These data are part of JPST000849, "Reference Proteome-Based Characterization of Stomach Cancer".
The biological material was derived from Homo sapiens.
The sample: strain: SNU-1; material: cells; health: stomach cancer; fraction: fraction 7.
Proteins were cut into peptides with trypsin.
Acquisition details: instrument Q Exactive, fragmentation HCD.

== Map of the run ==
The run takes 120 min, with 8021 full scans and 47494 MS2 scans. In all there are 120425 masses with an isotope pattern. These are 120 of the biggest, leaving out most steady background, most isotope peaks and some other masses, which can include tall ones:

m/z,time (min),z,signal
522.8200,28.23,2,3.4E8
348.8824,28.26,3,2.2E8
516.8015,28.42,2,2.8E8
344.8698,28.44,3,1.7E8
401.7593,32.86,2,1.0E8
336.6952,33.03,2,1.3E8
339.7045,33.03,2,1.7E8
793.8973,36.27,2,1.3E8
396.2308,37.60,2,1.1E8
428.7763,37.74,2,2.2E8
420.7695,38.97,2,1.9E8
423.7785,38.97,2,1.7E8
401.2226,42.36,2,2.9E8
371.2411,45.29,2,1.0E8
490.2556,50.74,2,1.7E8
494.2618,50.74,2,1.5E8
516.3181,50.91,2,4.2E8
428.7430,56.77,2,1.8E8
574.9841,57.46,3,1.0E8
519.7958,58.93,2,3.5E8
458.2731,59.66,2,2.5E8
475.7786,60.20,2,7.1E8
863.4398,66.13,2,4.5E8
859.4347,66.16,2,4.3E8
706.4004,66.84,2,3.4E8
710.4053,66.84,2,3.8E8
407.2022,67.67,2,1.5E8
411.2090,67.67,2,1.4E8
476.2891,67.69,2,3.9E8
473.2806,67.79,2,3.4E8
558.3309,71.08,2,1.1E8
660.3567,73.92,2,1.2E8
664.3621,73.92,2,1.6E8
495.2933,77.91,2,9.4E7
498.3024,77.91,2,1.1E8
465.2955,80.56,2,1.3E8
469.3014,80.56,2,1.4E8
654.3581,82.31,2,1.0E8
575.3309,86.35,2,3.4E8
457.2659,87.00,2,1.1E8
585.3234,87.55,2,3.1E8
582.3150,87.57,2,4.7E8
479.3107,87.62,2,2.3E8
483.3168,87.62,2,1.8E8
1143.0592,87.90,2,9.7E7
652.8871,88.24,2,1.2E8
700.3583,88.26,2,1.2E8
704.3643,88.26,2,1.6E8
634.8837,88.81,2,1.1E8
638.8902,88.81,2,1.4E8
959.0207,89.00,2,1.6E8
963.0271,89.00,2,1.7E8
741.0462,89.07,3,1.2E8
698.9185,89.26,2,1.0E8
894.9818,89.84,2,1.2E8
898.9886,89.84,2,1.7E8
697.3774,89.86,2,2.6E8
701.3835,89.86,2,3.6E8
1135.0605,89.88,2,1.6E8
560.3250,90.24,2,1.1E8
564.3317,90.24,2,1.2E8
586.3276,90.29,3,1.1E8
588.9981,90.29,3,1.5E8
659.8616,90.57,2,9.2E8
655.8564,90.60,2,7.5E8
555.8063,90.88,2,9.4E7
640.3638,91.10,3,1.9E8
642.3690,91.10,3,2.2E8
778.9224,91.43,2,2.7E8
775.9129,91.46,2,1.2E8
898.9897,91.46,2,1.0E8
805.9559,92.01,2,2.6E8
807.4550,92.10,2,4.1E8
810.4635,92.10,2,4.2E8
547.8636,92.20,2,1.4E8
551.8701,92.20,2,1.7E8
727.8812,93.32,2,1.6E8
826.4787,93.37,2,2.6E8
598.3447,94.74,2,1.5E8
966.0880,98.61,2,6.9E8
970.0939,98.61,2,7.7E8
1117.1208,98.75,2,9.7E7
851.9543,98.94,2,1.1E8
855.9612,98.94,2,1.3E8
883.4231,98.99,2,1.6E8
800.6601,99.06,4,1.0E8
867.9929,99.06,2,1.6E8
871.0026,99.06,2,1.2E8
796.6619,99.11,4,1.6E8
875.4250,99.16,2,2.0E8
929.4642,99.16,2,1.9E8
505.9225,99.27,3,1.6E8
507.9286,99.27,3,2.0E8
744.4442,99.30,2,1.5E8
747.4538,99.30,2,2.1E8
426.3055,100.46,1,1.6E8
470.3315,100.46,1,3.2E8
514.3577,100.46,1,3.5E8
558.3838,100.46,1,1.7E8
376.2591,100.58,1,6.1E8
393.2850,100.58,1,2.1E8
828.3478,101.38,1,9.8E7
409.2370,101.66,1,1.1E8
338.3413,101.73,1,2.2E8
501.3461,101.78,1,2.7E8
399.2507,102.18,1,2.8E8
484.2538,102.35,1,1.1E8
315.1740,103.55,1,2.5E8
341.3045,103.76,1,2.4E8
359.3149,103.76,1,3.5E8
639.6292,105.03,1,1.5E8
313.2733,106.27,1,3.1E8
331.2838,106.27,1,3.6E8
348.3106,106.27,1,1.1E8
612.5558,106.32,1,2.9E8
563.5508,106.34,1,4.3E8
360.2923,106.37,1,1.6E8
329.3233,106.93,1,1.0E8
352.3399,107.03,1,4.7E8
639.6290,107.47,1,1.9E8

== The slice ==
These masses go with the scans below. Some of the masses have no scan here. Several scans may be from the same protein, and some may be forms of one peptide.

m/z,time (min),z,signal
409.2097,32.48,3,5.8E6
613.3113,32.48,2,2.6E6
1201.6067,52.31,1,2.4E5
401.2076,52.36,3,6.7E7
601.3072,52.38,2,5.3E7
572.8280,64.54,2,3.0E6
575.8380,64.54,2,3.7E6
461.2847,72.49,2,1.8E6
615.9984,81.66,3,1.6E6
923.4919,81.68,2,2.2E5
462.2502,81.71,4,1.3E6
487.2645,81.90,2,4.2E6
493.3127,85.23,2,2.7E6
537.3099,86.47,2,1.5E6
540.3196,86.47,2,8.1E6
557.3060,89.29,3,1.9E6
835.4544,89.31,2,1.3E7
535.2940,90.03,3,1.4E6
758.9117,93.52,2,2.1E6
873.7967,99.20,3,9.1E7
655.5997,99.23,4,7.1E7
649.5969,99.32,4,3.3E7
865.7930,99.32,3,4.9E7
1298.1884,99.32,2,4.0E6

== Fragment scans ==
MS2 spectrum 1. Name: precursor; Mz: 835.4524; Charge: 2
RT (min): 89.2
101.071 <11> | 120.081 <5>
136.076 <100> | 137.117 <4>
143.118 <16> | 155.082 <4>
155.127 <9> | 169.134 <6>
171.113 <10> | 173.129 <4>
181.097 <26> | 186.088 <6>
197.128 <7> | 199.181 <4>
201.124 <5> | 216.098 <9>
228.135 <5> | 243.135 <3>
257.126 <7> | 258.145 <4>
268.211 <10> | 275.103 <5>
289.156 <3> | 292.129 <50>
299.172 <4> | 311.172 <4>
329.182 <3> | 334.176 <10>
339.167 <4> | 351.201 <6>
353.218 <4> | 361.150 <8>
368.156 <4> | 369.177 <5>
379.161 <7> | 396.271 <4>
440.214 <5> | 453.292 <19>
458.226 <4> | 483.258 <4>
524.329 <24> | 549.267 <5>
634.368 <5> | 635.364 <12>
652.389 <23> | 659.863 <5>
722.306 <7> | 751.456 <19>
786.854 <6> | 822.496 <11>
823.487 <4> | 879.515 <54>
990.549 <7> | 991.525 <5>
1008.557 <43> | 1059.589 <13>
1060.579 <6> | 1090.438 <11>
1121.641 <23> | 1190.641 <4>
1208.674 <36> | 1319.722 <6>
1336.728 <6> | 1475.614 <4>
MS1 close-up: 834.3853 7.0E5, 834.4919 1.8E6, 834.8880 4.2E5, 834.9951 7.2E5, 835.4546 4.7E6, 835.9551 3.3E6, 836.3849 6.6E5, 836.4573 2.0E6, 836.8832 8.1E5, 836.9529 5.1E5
Peak assignments: 155.127 [y1 +K[Label:13C(6)15N(2)]], 268.211 [y2 +L], 396.271 [y3 +Q], 453.292 [y4 +G], 524.329 [y5 +A], 652.389 [y6 +Q], 751.456 [y7 +V], 822.496 [y8 +A], 879.515 [y9 +G], 1008.557 [y10 +E], 1121.641 [y11 +L], 1208.674 [y12 +S], 1336.728 [y13 +Q], 171.113 [b2 +GI], 334.176 [b3 +Y], 549.267 [b5 +QS], 137.117 [y1-H2O], 635.364 [y6-NH3], 990.549 [y10-H2O], 991.525 [y10-NH3], 659.863 [y13-H2O 2+], 143.118 [a2], 173.129 [int. SL-CO], 186.088 [int. GQ], 201.124 [int. SL], 216.098 [int. QS], 228.135 [int. VQ], 243.135 [int. LE], 257.126 [int. QAG], 292.129 [int. YQ], 299.172 [int. AVQ], 311.172 [int. QSL-H2O], 329.182 [int. QSL], 361.150 [int. YQS-H2O], 379.161 [int. YQS], 458.226 [int. QSLE], 101.071 [immonium Q], 136.076 [immonium Y]
Best match: GIYQSLEGAVQAGQLK[Label:13C(6)15N(2)] - 0.99

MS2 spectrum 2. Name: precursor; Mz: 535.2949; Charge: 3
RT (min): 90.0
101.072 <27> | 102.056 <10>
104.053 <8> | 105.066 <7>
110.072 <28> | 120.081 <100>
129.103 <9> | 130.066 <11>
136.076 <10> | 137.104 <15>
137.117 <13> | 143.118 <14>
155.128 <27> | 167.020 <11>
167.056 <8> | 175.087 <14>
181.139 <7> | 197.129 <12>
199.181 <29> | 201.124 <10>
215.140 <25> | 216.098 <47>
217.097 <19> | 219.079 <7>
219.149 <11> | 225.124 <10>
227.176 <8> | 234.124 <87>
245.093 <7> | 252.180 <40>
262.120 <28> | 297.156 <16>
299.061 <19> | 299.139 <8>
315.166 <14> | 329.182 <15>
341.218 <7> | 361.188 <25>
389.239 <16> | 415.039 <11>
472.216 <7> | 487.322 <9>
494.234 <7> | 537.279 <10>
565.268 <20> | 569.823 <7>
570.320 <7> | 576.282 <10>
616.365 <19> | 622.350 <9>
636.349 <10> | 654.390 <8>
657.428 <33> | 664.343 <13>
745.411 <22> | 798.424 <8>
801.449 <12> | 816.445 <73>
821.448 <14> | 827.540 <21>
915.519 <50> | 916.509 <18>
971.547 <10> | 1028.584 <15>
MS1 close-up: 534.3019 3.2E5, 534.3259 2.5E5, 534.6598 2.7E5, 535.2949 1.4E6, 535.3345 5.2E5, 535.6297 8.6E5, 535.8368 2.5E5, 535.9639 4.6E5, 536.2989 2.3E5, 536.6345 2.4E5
Peak assignments: 155.128 [y1 +K[Label:13C(6)15N(2)]], 252.180 [y2 +P], 389.239 [y3 +H], 616.365 [y5 +NL], 745.411 [y6 +E], 816.445 [y7 +A], 915.519 [y8 +V], 622.350 [y11 2+ +SQI], 262.120 [b2 +NF], 361.188 [b3 +V], 576.282 [b5 +SQ], 137.117 [y1-H2O], 569.823 [y10-H2O 2+], 570.320 [y10-NH3 2+], 245.093 [b2-NH3], 234.124 [a2], 216.098 [int. SQ], 297.156 [int. VSQ-H2O], 315.166 [int. VSQ], 329.182 [int. SQI], 341.218 [int. QIV], 494.234 [int. ENLH], 101.072 [immonium Q], 102.056 [immonium E], 110.072 [immonium H], 120.081 [immonium F]
Best match: NFVSQIVAENLHPK[Label:13C(6)15N(2)] - 0.99

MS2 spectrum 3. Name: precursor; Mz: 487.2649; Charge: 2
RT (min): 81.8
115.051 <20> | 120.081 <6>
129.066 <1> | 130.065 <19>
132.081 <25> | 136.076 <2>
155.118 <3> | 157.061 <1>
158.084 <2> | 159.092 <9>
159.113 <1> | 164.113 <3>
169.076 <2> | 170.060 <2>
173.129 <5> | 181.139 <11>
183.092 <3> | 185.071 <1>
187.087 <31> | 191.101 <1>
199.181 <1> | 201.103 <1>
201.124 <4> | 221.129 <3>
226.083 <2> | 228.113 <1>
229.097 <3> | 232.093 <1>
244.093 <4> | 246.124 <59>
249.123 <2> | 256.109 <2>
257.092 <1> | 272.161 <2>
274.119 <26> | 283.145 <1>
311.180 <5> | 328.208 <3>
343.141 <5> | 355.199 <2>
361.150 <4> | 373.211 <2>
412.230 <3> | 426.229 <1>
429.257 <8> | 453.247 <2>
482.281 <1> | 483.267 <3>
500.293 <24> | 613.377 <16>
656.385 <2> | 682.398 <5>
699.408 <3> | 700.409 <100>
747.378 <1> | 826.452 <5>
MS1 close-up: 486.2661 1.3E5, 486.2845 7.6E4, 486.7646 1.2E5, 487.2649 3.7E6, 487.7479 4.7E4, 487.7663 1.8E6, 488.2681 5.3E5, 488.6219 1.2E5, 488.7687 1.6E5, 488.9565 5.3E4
Peak assignments: 181.139 [y1 +R[Label:13C(6)]], 328.208 [y2 +F], 429.257 [y3 +T], 500.293 [y4 +A], 613.377 [y5 +L], 700.409 [y6 +S], 274.119 [b2 +SW], 361.150 [b3 +S], 164.113 [y1-NH3], 311.180 [y2-NH3], 412.230 [y3-NH3], 482.281 [y4-H2O], 483.267 [y4-NH3], 682.398 [y6-H2O], 256.109 [b2-H2O], 343.141 [b3-H2O], 246.124 [a2], 173.129 [int. SL-CO], 201.124 [int. SL], 221.129 [int. TF-CO], 249.123 [int. TF], 272.161 [int. SLA], 373.211 [int. SLAT], 120.081 [immonium F], 159.092 [immonium W]
Best match: SWSLATFR[Label:13C(6)] - 0.99

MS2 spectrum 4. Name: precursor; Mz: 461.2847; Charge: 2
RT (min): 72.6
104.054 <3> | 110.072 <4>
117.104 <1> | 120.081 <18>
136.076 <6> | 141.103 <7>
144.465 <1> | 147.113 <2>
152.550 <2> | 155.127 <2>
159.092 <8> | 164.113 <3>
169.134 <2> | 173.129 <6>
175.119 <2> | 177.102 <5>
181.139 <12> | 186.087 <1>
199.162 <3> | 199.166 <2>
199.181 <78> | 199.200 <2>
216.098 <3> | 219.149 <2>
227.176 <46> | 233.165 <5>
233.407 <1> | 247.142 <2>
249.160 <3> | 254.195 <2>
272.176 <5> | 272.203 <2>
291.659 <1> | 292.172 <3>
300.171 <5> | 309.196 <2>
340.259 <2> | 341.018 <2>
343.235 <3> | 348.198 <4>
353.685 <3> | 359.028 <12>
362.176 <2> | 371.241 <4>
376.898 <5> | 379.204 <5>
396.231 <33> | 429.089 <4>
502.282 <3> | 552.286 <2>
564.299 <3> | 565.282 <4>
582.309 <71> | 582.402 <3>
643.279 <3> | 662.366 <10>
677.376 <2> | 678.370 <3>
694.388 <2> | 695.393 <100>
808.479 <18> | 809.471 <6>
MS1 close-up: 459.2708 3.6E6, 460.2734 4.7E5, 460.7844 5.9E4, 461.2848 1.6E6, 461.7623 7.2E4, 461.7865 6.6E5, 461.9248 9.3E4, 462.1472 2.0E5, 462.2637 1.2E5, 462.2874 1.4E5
Peak assignments: 181.139 [y1 +R[Label:13C(6)]], 309.196 [y2 +Q], 396.231 [y3 +S], 582.309 [y4 +W], 291.659 [y4 2+], 695.393 [y5 +L], 348.198 [y5 2+], 808.479 [y6 +L], 227.176 [b2 +LL], 340.259 [b3 +L], 164.113 [y1-NH3], 292.172 [y2-NH3], 379.204 [y3-NH3], 564.299 [y4-H2O], 565.282 [y4-NH3], 677.376 [y5-H2O], 678.370 [y5-NH3], 199.181 [a2], 216.098 [int. SQ], 272.176 [int. LW-CO], 300.171 [int. LW], 159.092 [immonium W]
Best match: LLLWSQR[Label:13C(6)] - 0.99

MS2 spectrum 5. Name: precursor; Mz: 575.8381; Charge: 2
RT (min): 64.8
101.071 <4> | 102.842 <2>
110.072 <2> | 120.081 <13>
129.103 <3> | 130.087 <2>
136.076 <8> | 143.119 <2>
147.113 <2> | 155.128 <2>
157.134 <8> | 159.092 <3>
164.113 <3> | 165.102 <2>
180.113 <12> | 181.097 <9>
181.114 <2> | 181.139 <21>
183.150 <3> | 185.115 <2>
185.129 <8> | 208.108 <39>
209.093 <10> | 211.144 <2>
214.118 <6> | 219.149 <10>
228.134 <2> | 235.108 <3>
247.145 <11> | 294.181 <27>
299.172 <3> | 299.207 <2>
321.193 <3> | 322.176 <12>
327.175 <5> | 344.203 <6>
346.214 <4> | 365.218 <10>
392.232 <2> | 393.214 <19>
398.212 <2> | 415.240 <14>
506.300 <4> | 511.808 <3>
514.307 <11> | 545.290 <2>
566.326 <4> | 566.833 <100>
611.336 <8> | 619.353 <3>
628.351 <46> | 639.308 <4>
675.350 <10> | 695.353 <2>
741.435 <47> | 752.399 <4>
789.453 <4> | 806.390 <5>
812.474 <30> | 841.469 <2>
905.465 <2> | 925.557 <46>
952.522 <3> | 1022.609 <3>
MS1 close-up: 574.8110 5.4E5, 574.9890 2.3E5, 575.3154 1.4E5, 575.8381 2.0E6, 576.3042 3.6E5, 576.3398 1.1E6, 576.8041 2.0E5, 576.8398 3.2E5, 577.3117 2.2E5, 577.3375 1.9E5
Peak assignments: 181.139 [y1 +R[Label:13C(6)]], 344.203 [y2 +Y], 415.240 [y3 +A], 514.307 [y4 +V], 628.351 [y5 +N], 741.435 [y6 +L], 812.474 [y7 +A], 925.557 [y8 +L], 1022.609 [y9 +P], 511.808 [y9 2+], 164.113 [y1-NH3], 327.175 [y2-NH3], 398.212 [y3-NH3], 208.108 [b2-H2O], 209.093 [b2-NH3], 321.193 [b3-H2O], 322.176 [b3-NH3], 392.232 [b4-H2O], 393.214 [b4-NH3], 506.300 [b5-NH3], 619.353 [b6-H2O], 952.522 [b9-H2O], 101.071 [a1], 566.833 [p-H2O 2+], 157.134 [int. LA-CO], 183.150 [int. PL-CO], 185.129 [int. LA], 211.144 [int. PL], 214.118 [int. NV], 228.134 [int. LN], 235.108 [int. AY], 299.172 [int. ALN], 136.076 [immonium Y]
Best match: QPLALNVAYR[Label:13C(6)] - 0.99

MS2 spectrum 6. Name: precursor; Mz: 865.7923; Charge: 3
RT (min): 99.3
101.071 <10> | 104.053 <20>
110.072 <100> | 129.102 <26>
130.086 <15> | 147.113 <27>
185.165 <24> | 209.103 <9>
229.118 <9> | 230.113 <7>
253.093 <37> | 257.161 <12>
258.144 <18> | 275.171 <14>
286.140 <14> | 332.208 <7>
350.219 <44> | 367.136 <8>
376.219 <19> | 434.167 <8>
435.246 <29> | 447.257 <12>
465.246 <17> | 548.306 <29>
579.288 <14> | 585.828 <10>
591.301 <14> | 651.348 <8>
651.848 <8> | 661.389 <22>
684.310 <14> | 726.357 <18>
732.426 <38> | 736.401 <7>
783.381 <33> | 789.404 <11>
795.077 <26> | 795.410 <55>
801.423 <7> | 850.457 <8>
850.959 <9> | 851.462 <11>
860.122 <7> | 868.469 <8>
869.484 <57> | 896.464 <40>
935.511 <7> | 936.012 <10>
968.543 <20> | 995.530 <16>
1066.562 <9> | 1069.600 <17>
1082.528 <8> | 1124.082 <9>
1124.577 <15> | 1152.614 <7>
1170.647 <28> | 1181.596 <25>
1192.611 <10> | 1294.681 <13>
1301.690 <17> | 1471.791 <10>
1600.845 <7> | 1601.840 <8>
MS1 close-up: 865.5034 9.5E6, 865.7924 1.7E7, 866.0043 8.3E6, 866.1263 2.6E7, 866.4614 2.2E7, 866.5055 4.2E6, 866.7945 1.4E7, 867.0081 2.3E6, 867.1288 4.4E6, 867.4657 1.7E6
Peak assignments: 147.113 [y1 +K], 275.171 [y2 +Q], 376.219 [y3 +T], 447.257 [y4 +A], 548.306 [y5 +T], 661.389 [y6 +I], 732.426 [y7 +A], 869.484 [y8 +H], 435.246 [y8 2+], 1069.600 [y10 +TV], 1170.647 [y11 +T], 585.828 [y11 2+], 1301.690 [y12 +M], 651.348 [y12 2+], 1471.791 [y14 +GL], 736.401 [y14 2+], 1600.845 [y15 +E], 850.457 [y16 2+ +V], 935.511 [y18 2+ +GI], 795.077 [y22 3+], 350.219 [b3 +VIH], 465.246 [b4 +D], 579.288 [b5 +N], 726.357 [b6 +F], 783.381 [b7 +G], 896.464 [b8 +I], 995.530 [b9 +V], 1124.577 [b10 +E], 1181.596 [b11 +G], 591.301 [b11 2+], 1294.681 [b12 +L], 129.102 [y1-H2O], 130.086 [y1-NH3], 257.161 [y2-H2O], 258.144 [y2-NH3], 332.208 [b3-H2O], 185.165 [a2], 868.469 [a8], 860.122 [p-NH3 3+], 209.103 [int. HA], 229.118 [int. VE], 230.113 [int. TQ], 253.093 [int. HD], 286.140 [int. VEG], 367.136 [int. HDN], 434.167 [int. DNFG], 101.071 [immonium Q], 104.053 [immonium M], 110.072 [immonium H], 651.848 [y12 2+ M+1], 795.410 [y22 3+ M+1], 850.959 [y16 2+ M+1], 851.462 [y16 2+ M+2], 936.012 [y18 2+ M+1], 1601.840 [y15 M+1]
Best match: VIHDNFGIVEGLMTTVHAITATQK - 0.99

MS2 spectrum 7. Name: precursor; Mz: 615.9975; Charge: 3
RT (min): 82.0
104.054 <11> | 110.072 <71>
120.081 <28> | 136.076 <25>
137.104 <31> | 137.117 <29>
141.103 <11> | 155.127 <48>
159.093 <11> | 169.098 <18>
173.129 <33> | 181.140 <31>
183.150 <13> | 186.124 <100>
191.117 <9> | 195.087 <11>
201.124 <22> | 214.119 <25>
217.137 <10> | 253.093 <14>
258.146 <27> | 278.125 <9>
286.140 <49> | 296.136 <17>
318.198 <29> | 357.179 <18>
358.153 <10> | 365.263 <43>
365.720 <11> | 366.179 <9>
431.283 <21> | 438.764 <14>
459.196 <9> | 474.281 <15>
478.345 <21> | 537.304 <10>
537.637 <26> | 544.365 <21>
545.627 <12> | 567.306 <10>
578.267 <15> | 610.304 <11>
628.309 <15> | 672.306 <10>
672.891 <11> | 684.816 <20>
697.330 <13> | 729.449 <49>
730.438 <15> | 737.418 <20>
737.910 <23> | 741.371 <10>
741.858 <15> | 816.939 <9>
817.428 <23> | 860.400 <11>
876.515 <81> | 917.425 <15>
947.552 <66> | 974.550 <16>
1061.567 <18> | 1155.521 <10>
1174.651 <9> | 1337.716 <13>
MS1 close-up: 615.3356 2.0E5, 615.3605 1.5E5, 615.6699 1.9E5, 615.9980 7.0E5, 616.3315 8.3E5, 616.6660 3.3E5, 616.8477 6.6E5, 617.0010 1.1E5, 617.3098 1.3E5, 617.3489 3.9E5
Peak assignments: 155.127 [y1 +K[Label:13C(6)15N(2)]], 365.263 [y3 +PL], 478.345 [y4 +I], 730.438 [y6 +HD], 365.720 [y6 2+], 974.550 [y8 +PF], 1061.567 [y9 +S], 1174.651 [y10 +I], 1337.716 [y11 +Y], 737.910 [y12 2+ +H], 816.939 [y14 2+ +TG], 214.119 [b2 +NV], 672.306 [b6], 684.816 [b12 2+], 741.371 [b13 2+ +I], 137.117 [y1-H2O], 186.124 [a2], 258.146 [int. VTG], 278.125 [int. TGH-H2O], 296.136 [int. TGH], 366.179 [int. HDI], 459.196 [int. TGHY], 110.072 [immonium H], 120.081 [immonium F], 136.076 [immonium Y]
Best match: NVTGHYISPFHDIPLK[Label:13C(6)15N(2)] - 0.99

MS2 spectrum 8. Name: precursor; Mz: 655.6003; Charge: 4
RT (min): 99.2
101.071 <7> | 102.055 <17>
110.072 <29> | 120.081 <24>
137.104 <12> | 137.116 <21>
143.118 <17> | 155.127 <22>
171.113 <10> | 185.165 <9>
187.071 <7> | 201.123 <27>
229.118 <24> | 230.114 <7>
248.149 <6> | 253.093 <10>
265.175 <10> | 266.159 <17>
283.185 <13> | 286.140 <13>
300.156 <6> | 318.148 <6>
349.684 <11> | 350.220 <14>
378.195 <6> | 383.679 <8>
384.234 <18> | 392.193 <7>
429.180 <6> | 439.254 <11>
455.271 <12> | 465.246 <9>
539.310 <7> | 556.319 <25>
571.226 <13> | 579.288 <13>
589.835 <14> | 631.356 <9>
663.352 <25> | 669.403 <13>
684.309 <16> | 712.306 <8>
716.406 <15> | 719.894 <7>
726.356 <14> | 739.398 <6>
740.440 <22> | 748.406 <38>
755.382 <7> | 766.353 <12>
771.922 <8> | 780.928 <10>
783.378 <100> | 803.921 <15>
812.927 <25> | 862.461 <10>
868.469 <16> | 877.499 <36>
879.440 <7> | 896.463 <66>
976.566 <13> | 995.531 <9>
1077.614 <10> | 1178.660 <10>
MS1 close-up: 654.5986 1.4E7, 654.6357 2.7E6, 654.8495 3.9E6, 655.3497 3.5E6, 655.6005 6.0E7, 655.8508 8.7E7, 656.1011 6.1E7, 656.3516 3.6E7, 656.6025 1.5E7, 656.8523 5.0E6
Relative to scan 6, the neutral mass is about 24.02 Da heavier. Shared peaks include that scan's b3, b4, b5, b6, b7, b8 and b9. Shifted by that mass, divided by the ion's charge: that scan's y12 2+ to 663.352, y14 2+ to 748.406, y16 2+ to 862.461.
Peak assignments: 155.127 [y1 +K[Label:13C(6)15N(2)]], 283.185 [y2 +Q], 384.234 [y3 +T], 455.271 [y4 +A], 556.319 [y5 +T], 669.403 [y6 +I], 740.440 [y7 +A], 877.499 [y8 +H], 439.254 [y8 2+], 976.566 [y9 +V], 1077.614 [y10 +T], 539.310 [y10 2+], 1178.660 [y11 +T], 589.835 [y11 2+], 663.352 [y12 2+ +M[Oxidation]], 719.894 [y13 2+ +L], 748.406 [y14 2+ +G], 812.927 [y15 2+ +E], 862.461 [y16 2+ +V], 350.220 [b3 +VIH], 465.246 [b4 +D], 579.288 [b5 +N], 726.356 [b6 +F], 783.378 [b7 +G], 392.193 [b7 2+], 896.463 [b8 +I], 995.531 [b9 +V], 137.116 [y1-H2O], 265.175 [y2-H2O], 266.159 [y2-NH3], 631.356 [y12-CH4SO 2+], 716.406 [y14-CH4SO 2+], 739.398 [y14-H2O 2+], 780.928 [y15-CH4SO 2+], 803.921 [y15-H2O 2+], 766.353 [b7-NH3], 383.679 [b7-NH3 2+], 879.440 [b8-NH3], 185.165 [a2], 755.382 [a7], 868.469 [a8], 143.118 [int. GI-CO], 171.113 [int. GI], 187.071 [int. EG], 201.123 [int. TV], 229.118 [int. VE], 230.114 [int. TQ], 253.093 [int. HD], 286.140 [int. VEG], 300.156 [int. EGL], 318.148 [int. GLM[Oxidation]], 101.071 [immonium Q], 102.055 [immonium E], 110.072 [immonium H], 120.081 [immonium F]
Best match: VIHDNFGIVEGLM[Oxidation]TTVHAITATQK[Label:13C(6)15N(2)] - 0.99

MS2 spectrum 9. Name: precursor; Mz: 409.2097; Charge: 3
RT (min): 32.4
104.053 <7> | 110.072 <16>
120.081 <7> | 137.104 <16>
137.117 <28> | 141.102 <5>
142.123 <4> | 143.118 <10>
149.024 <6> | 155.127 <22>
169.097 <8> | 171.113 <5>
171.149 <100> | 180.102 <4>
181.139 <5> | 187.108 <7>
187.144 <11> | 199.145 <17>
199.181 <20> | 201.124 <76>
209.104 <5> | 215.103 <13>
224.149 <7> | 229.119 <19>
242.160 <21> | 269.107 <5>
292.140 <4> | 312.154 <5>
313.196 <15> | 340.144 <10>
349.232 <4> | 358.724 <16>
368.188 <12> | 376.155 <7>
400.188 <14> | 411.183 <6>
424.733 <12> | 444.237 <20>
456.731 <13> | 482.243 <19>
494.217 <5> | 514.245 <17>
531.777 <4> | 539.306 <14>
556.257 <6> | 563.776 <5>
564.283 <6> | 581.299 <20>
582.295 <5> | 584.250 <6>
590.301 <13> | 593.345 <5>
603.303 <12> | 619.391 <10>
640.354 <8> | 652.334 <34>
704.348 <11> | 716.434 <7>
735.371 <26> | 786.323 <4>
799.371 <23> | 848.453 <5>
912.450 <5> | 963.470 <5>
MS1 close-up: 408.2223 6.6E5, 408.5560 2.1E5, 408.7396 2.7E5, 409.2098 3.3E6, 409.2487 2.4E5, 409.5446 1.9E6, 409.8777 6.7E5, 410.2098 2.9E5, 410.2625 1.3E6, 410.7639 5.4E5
Peak assignments: 155.127 [y1 +K[Label:13C(6)15N(2)]], 242.160 [y2 +S], 313.196 [y3 +A], 444.237 [y4 +M], 581.299 [y5 +H], 652.334 [y6 +A], 799.371 [y7 +M[Oxidation]], 400.188 [y7 2+], 912.450 [y8 +L], 456.731 [y8 2+], 514.245 [y9 2+ +D], 563.776 [y10 2+ +V], 199.145 [b2 +VV], 137.117 [y1-H2O], 224.149 [y2-H2O], 735.371 [y7-CH4SO], 368.188 [y7-CH4SO 2+], 848.453 [y8-CH4SO], 424.733 [y8-CH4SO 2+], 482.243 [y9-CH4SO 2+], 531.777 [y10-CH4SO 2+], 171.149 [a2], 187.108 [int. VD-CO], 201.124 [int. DL-CO], 209.104 [int. AH], 215.103 [int. VD], 229.119 [int. DL], 269.107 [int. HM], 340.144 [int. AHM], 376.155 [int. DLM[Oxidation]], 411.183 [int. AHMA], 104.053 [immonium M], 110.072 [immonium H], 564.283 [y10 2+ M+1]
Best match: VVDLM[Oxidation]AHMASK[Label:13C(6)15N(2)] - 0.99

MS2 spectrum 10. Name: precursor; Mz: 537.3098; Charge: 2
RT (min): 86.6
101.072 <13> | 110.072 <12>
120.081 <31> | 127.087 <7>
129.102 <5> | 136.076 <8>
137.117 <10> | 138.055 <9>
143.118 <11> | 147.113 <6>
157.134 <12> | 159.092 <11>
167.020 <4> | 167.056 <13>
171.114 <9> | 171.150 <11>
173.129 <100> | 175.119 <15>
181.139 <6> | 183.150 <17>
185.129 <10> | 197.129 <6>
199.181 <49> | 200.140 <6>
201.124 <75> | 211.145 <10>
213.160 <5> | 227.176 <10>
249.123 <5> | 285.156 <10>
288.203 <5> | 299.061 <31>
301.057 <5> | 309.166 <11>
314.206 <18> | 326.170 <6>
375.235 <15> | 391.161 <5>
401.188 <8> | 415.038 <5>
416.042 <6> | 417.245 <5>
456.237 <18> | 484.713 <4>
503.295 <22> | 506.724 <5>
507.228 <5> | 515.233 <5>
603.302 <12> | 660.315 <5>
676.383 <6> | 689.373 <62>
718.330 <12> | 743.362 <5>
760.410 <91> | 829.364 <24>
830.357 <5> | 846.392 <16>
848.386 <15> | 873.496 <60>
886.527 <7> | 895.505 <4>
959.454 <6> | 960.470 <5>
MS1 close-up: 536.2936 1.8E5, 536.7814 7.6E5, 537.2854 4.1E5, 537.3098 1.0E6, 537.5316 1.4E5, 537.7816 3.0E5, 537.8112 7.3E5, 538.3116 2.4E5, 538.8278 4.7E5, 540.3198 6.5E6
Peak assignments: 175.119 [y1 +R], 288.203 [y2 +L], 375.235 [y3 +S], 503.295 [y4 +Q], 689.373 [y5 +W], 760.410 [y6 +A], 873.496 [y7 +L], 201.124 [b2 +SL], 314.206 [b3 +L], 173.129 [a2], 157.134 [int. LA-CO], 185.129 [int. LA], 199.181 [int. LL-CO], 227.176 [int. LL], 101.072 [immonium Q], 159.092 [immonium W]
Best match: SLLAWQSLR - 0.99

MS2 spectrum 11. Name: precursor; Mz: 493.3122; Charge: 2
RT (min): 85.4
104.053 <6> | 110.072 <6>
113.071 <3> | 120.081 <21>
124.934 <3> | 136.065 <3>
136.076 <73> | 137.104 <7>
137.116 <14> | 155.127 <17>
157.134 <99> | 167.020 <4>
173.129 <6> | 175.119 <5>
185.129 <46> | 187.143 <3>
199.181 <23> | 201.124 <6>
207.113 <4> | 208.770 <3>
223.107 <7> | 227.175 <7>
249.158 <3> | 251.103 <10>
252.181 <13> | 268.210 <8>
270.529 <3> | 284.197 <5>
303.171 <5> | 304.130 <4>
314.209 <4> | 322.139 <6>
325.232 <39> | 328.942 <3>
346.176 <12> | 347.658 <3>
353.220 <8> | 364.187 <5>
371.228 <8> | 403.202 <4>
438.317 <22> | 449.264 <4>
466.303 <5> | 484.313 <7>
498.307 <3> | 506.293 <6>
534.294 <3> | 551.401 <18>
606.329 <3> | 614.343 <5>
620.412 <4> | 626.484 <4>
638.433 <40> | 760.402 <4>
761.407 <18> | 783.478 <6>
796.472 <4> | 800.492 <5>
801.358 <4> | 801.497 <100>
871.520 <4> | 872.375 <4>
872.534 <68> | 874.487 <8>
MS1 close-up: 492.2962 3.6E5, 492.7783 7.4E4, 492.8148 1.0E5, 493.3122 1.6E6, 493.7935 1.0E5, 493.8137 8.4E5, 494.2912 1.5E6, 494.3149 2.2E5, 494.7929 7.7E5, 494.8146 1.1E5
Peak assignments: 155.127 [y1 +K[Label:13C(6)15N(2)]], 268.210 [y2 +L], 325.232 [y3 +G], 438.317 [y4 +L], 551.401 [y5 +L], 638.433 [y6 +S], 801.497 [y7 +Y], 872.534 [y8 +A], 185.129 [b2 +IA], 137.116 [y1-H2O], 157.134 [a2], 173.129 [int. SL-CO], 199.181 [int. LL-CO], 201.124 [int. SL], 223.107 [int. YS-CO], 227.175 [int. LL], 251.103 [int. YS], 284.197 [int. LLG], 304.130 [int. AYS-H2O], 314.209 [int. SLL], 322.139 [int. AYS], 346.176 [int. YSL-H2O], 364.187 [int. YSL], 371.228 [int. SLLG], 136.076 [immonium Y]
Best match: IAYSLLGLK[Label:13C(6)15N(2)] - 0.99

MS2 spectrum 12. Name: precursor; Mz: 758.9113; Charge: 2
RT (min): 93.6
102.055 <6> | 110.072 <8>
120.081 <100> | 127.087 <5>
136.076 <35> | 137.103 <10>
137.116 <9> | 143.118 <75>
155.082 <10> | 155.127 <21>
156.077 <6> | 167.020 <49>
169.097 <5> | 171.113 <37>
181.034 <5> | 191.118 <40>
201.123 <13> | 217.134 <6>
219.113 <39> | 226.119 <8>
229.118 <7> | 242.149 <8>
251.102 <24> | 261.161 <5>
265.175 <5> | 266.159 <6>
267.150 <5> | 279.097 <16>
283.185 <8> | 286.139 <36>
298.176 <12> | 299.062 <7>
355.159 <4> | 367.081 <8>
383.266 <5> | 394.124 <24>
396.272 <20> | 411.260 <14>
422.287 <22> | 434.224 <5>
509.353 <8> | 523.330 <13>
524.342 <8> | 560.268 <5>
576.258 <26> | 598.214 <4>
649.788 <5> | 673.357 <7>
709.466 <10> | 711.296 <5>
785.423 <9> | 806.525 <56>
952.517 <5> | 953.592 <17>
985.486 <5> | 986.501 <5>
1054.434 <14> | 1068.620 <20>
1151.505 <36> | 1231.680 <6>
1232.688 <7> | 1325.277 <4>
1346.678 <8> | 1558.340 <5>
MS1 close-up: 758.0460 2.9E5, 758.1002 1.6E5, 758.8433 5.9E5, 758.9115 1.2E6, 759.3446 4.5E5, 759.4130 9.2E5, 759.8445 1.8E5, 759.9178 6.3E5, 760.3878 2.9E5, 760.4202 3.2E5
Peak assignments: 155.127 [y1 +K[Label:13C(6)15N(2)]], 283.185 [y2 +Q], 396.272 [y3 +L], 509.353 [y4 +I], 709.466 [y6 +SL], 806.525 [y7 +P], 953.592 [y8 +F], 1068.620 [y9 +D], 1231.680 [y10 +Y], 171.113 [b2 +GI], 286.139 [b3 +D], 711.296 [b6 +YDF], 137.116 [y1-H2O], 265.175 [y2-H2O], 266.159 [y2-NH3], 143.118 [a2], 201.123 [int. SL], 229.118 [int. ID], 242.149 [int. LQ], 251.102 [int. DY-CO], 279.097 [int. DY], 298.176 [int. PSL], 394.124 [int. DYD], 411.260 [int. PSLI], 524.342 [int. PSLIL], 120.081 [immonium F], 136.076 [immonium Y], 1232.688 [y10 M+1]
Best match: GIDYDFPSLILQK[Label:13C(6)15N(2)] - 0.99

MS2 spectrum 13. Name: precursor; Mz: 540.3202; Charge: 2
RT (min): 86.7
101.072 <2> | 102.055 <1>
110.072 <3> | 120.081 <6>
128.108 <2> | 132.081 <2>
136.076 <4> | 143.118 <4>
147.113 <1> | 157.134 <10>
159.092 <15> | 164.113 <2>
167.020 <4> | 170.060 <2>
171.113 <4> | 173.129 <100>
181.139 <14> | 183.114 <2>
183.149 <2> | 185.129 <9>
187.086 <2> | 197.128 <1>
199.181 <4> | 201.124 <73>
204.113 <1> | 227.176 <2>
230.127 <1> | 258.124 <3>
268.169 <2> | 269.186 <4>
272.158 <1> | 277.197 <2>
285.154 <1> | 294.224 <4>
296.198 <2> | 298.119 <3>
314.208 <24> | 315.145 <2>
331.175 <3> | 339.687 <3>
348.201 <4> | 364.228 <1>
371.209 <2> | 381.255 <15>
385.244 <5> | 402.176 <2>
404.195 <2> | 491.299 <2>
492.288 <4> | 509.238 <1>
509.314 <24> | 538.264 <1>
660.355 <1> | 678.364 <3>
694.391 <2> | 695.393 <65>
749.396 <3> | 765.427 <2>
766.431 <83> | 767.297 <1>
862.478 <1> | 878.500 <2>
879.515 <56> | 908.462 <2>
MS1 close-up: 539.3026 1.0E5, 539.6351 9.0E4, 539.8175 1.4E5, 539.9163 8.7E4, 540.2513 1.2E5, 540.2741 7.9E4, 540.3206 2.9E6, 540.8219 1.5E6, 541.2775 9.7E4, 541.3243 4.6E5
Against scan 10, this peptide measures about 6.02 Da heavier. Shared peaks include scan 10's b2 and b3. Moved by the same mass: scan 10's y1 to 181.139, y2 to 294.224, y3 to 381.255, y4 to 509.314, y5 to 695.393.
Peak assignments: 181.139 [y1 +R[Label:13C(6)]], 294.224 [y2 +L], 381.255 [y3 +S], 509.314 [y4 +Q], 695.393 [y5 +W], 348.201 [y5 2+], 766.431 [y6 +A], 879.515 [y7 +L], 201.124 [b2 +SL], 314.208 [b3 +L], 385.244 [b4 +A], 164.113 [y1-NH3], 277.197 [y2-NH3], 364.228 [y3-NH3], 491.299 [y4-H2O], 492.288 [y4-NH3], 678.364 [y5-NH3], 339.687 [y5-NH3 2+], 183.114 [b2-H2O], 296.198 [b3-H2O], 173.129 [a2], 157.134 [int. LA-CO], 185.129 [int. LA], 199.181 [int. LL-CO], 227.176 [int. LL], 230.127 [int. AW-CO], 258.124 [int. AW], 315.145 [int. WQ], 371.209 [int. LAW], 402.176 [int. WQS], 101.072 [immonium Q], 159.092 [immonium W]
Best match: SLLAWQSLR[Label:13C(6)] - 0.99

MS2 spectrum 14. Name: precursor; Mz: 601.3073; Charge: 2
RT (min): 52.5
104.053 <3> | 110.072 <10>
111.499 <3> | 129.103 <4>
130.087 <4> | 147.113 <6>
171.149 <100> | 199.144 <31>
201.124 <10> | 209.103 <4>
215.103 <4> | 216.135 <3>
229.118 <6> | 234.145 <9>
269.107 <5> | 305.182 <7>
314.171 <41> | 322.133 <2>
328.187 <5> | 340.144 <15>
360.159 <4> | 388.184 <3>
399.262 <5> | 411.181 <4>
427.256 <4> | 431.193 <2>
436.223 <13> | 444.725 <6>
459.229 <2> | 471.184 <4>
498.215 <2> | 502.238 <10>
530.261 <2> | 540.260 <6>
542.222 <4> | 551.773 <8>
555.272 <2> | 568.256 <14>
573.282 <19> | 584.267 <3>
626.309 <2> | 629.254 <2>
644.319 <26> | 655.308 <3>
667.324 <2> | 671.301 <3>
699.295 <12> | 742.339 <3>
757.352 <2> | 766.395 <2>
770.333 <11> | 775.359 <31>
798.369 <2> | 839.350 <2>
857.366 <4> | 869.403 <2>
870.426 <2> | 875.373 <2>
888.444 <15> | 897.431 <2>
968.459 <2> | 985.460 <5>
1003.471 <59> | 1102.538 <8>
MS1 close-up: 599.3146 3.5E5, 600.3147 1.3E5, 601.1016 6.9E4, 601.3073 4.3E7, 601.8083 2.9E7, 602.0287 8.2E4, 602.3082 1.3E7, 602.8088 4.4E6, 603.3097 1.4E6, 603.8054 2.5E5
Against scan 9, this peptide measures about 24.01 Da lighter. The peaks in common include scan 9's b2. Moved by the same mass, divided by the ion's charge: scan 9's y7 to 775.359, y7 2+ to 388.184, y8 to 888.444, y8 2+ to 444.725, y9 2+ to 502.238.
Peak assignments: 147.113 [y1 +K], 234.145 [y2 +S], 305.182 [y3 +A], 436.223 [y4 +M], 573.282 [y5 +H], 644.319 [y6 +A], 775.359 [y7 +M], 388.184 [y7 2+], 888.444 [y8 +L], 444.725 [y8 2+], 1003.471 [y9 +D], 502.238 [y9 2+], 1102.538 [y10 +V], 551.773 [y10 2+], 199.144 [b2 +VV], 314.171 [b3 +D], 427.256 [b4 +L], 766.395 [b7 +MAH], 897.431 [b8 +M], 129.103 [y1-H2O], 130.087 [y1-NH3], 216.135 [y2-H2O], 555.272 [y5-H2O], 626.309 [y6-H2O], 757.352 [y7-H2O], 870.426 [y8-H2O], 985.460 [y9-H2O], 171.149 [a2], 399.262 [a4], 201.124 [int. DL-CO], 209.103 [int. AH], 215.103 [int. VD], 229.118 [int. DL], 269.107 [int. HM], 328.187 [int. VDL], 340.144 [int. MAH], 360.159 [int. DLM], 411.181 [int. AHMA], 431.193 [int. DLMA], 459.229 [int. VDLM], 471.184 [int. MAHM], 104.053 [immonium M], 110.072 [immonium H]
Best match: VVDLMAHMASK - 0.99

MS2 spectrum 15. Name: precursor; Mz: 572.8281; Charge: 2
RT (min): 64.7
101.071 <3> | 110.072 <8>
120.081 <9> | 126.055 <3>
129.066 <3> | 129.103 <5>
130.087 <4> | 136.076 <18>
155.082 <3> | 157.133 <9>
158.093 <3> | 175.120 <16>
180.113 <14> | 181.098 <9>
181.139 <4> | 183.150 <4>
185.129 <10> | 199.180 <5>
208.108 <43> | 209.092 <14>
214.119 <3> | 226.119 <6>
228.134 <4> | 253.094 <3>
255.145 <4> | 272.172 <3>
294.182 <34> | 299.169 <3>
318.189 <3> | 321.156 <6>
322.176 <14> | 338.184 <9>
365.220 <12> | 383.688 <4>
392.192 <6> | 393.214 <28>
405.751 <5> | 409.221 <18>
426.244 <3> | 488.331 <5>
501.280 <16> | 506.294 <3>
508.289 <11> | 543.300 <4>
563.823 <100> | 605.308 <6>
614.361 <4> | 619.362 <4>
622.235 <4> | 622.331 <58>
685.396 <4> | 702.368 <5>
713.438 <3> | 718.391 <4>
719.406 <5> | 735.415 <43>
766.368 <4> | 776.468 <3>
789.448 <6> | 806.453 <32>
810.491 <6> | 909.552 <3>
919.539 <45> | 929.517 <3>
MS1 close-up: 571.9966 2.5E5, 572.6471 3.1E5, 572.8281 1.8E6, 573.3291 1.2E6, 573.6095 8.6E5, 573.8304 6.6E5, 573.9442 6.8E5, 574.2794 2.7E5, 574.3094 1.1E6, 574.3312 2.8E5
Relative to scan 5, this peptide measures about 6.02 Da lighter. Shifted by that mass: scan 5's y1 to 175.120, y2 to 338.184, y3 to 409.221, y4 to 508.289, y5 to 622.331.
Peak assignments: 175.120 [y1 +R], 338.184 [y2 +Y], 409.221 [y3 +A], 508.289 [y4 +V], 622.331 [y5 +N], 735.415 [y6 +L], 806.453 [y7 +A], 919.539 [y8 +L], 226.119 [b2 +QP], 158.093 [y1-NH3], 321.156 [y2-NH3], 392.192 [y3-NH3], 605.308 [y5-NH3], 718.391 [y6-NH3], 208.108 [b2-H2O], 209.092 [b2-NH3], 322.176 [b3-NH3], 393.214 [b4-NH3], 506.294 [b5-NH3], 619.362 [b6-H2O], 719.406 [b7-NH3], 101.071 [a1], 563.823 [p-H2O 2+], 157.133 [int. LA-CO], 185.129 [int. LA], 214.119 [int. NV], 228.134 [int. LN], 136.076 [immonium Y]
Best match: QPLALNVAYR - 0.99

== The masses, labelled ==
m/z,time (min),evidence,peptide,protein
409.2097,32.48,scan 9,VVDLM[Oxidation]AHMASK[Label:13C(6)15N(2)],GAPDH
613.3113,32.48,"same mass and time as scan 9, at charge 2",VVDLM[Oxidation]AHMASK[Label:13C(6)15N(2)],GAPDH
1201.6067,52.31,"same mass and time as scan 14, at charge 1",VVDLMAHMASK,GAPDH
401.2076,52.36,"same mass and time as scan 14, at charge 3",VVDLMAHMASK,GAPDH
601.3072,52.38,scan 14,VVDLMAHMASK,GAPDH
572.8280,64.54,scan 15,QPLALNVAYR,ILF2
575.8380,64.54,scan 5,QPLALNVAYR[Label:13C(6)],ILF2
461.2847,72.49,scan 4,LLLWSQR[Label:13C(6)],PLEC
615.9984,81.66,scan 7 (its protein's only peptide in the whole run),NVTGHYISPFHDIPLK[Label:13C(6)15N(2)],PPA2 (rests on one peptide)
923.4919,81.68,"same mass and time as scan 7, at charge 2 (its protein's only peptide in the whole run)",NVTGHYISPFHDIPLK[Label:13C(6)15N(2)],PPA2 (rests on one peptide)
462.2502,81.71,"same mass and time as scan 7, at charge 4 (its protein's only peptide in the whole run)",NVTGHYISPFHDIPLK[Label:13C(6)15N(2)],PPA2 (rests on one peptide)
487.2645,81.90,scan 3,SWSLATFR[Label:13C(6)],PLEC
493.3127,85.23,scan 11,IAYSLLGLK[Label:13C(6)15N(2)],EPHA2
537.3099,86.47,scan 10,SLLAWQSLR,PLEC
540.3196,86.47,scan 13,SLLAWQSLR[Label:13C(6)],PLEC
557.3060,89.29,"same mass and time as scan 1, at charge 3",GIYQSLEGAVQAGQLK[Label:13C(6)15N(2)],PLEC
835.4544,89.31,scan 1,GIYQSLEGAVQAGQLK[Label:13C(6)15N(2)],PLEC
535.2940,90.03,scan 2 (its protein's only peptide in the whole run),NFVSQIVAENLHPK[Label:13C(6)15N(2)],TOR1B (rests on one peptide)
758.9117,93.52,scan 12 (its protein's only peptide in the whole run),GIDYDFPSLILQK[Label:13C(6)15N(2)],NIFK (rests on one peptide)
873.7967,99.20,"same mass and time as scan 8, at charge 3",VIHDNFGIVEGLM[Oxidation]TTVHAITATQK[Label:13C(6)15N(2)],GAPDH
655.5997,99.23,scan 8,VIHDNFGIVEGLM[Oxidation]TTVHAITATQK[Label:13C(6)15N(2)],GAPDH
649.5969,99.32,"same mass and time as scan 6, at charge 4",VIHDNFGIVEGLMTTVHAITATQK,GAPDH
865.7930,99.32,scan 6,VIHDNFGIVEGLMTTVHAITATQK,GAPDH
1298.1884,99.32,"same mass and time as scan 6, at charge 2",VIHDNFGIVEGLMTTVHAITATQK,GAPDH

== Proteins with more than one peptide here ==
- Scans 1, 3, 4, 10 and 13: 4 peptides of Plectin (PLEC, Q15149). These scans cover residues 301-307, 478-493, 1029-1037 and 1045-1052 of its 4684 residues.
- Scans 6, 8, 9 and 14: 2 peptides of Glyceraldehyde-3-phosphate dehydrogenase (GAPDH, P04406). These scans cover residues 163-186 and 324-334 of its 335 residues.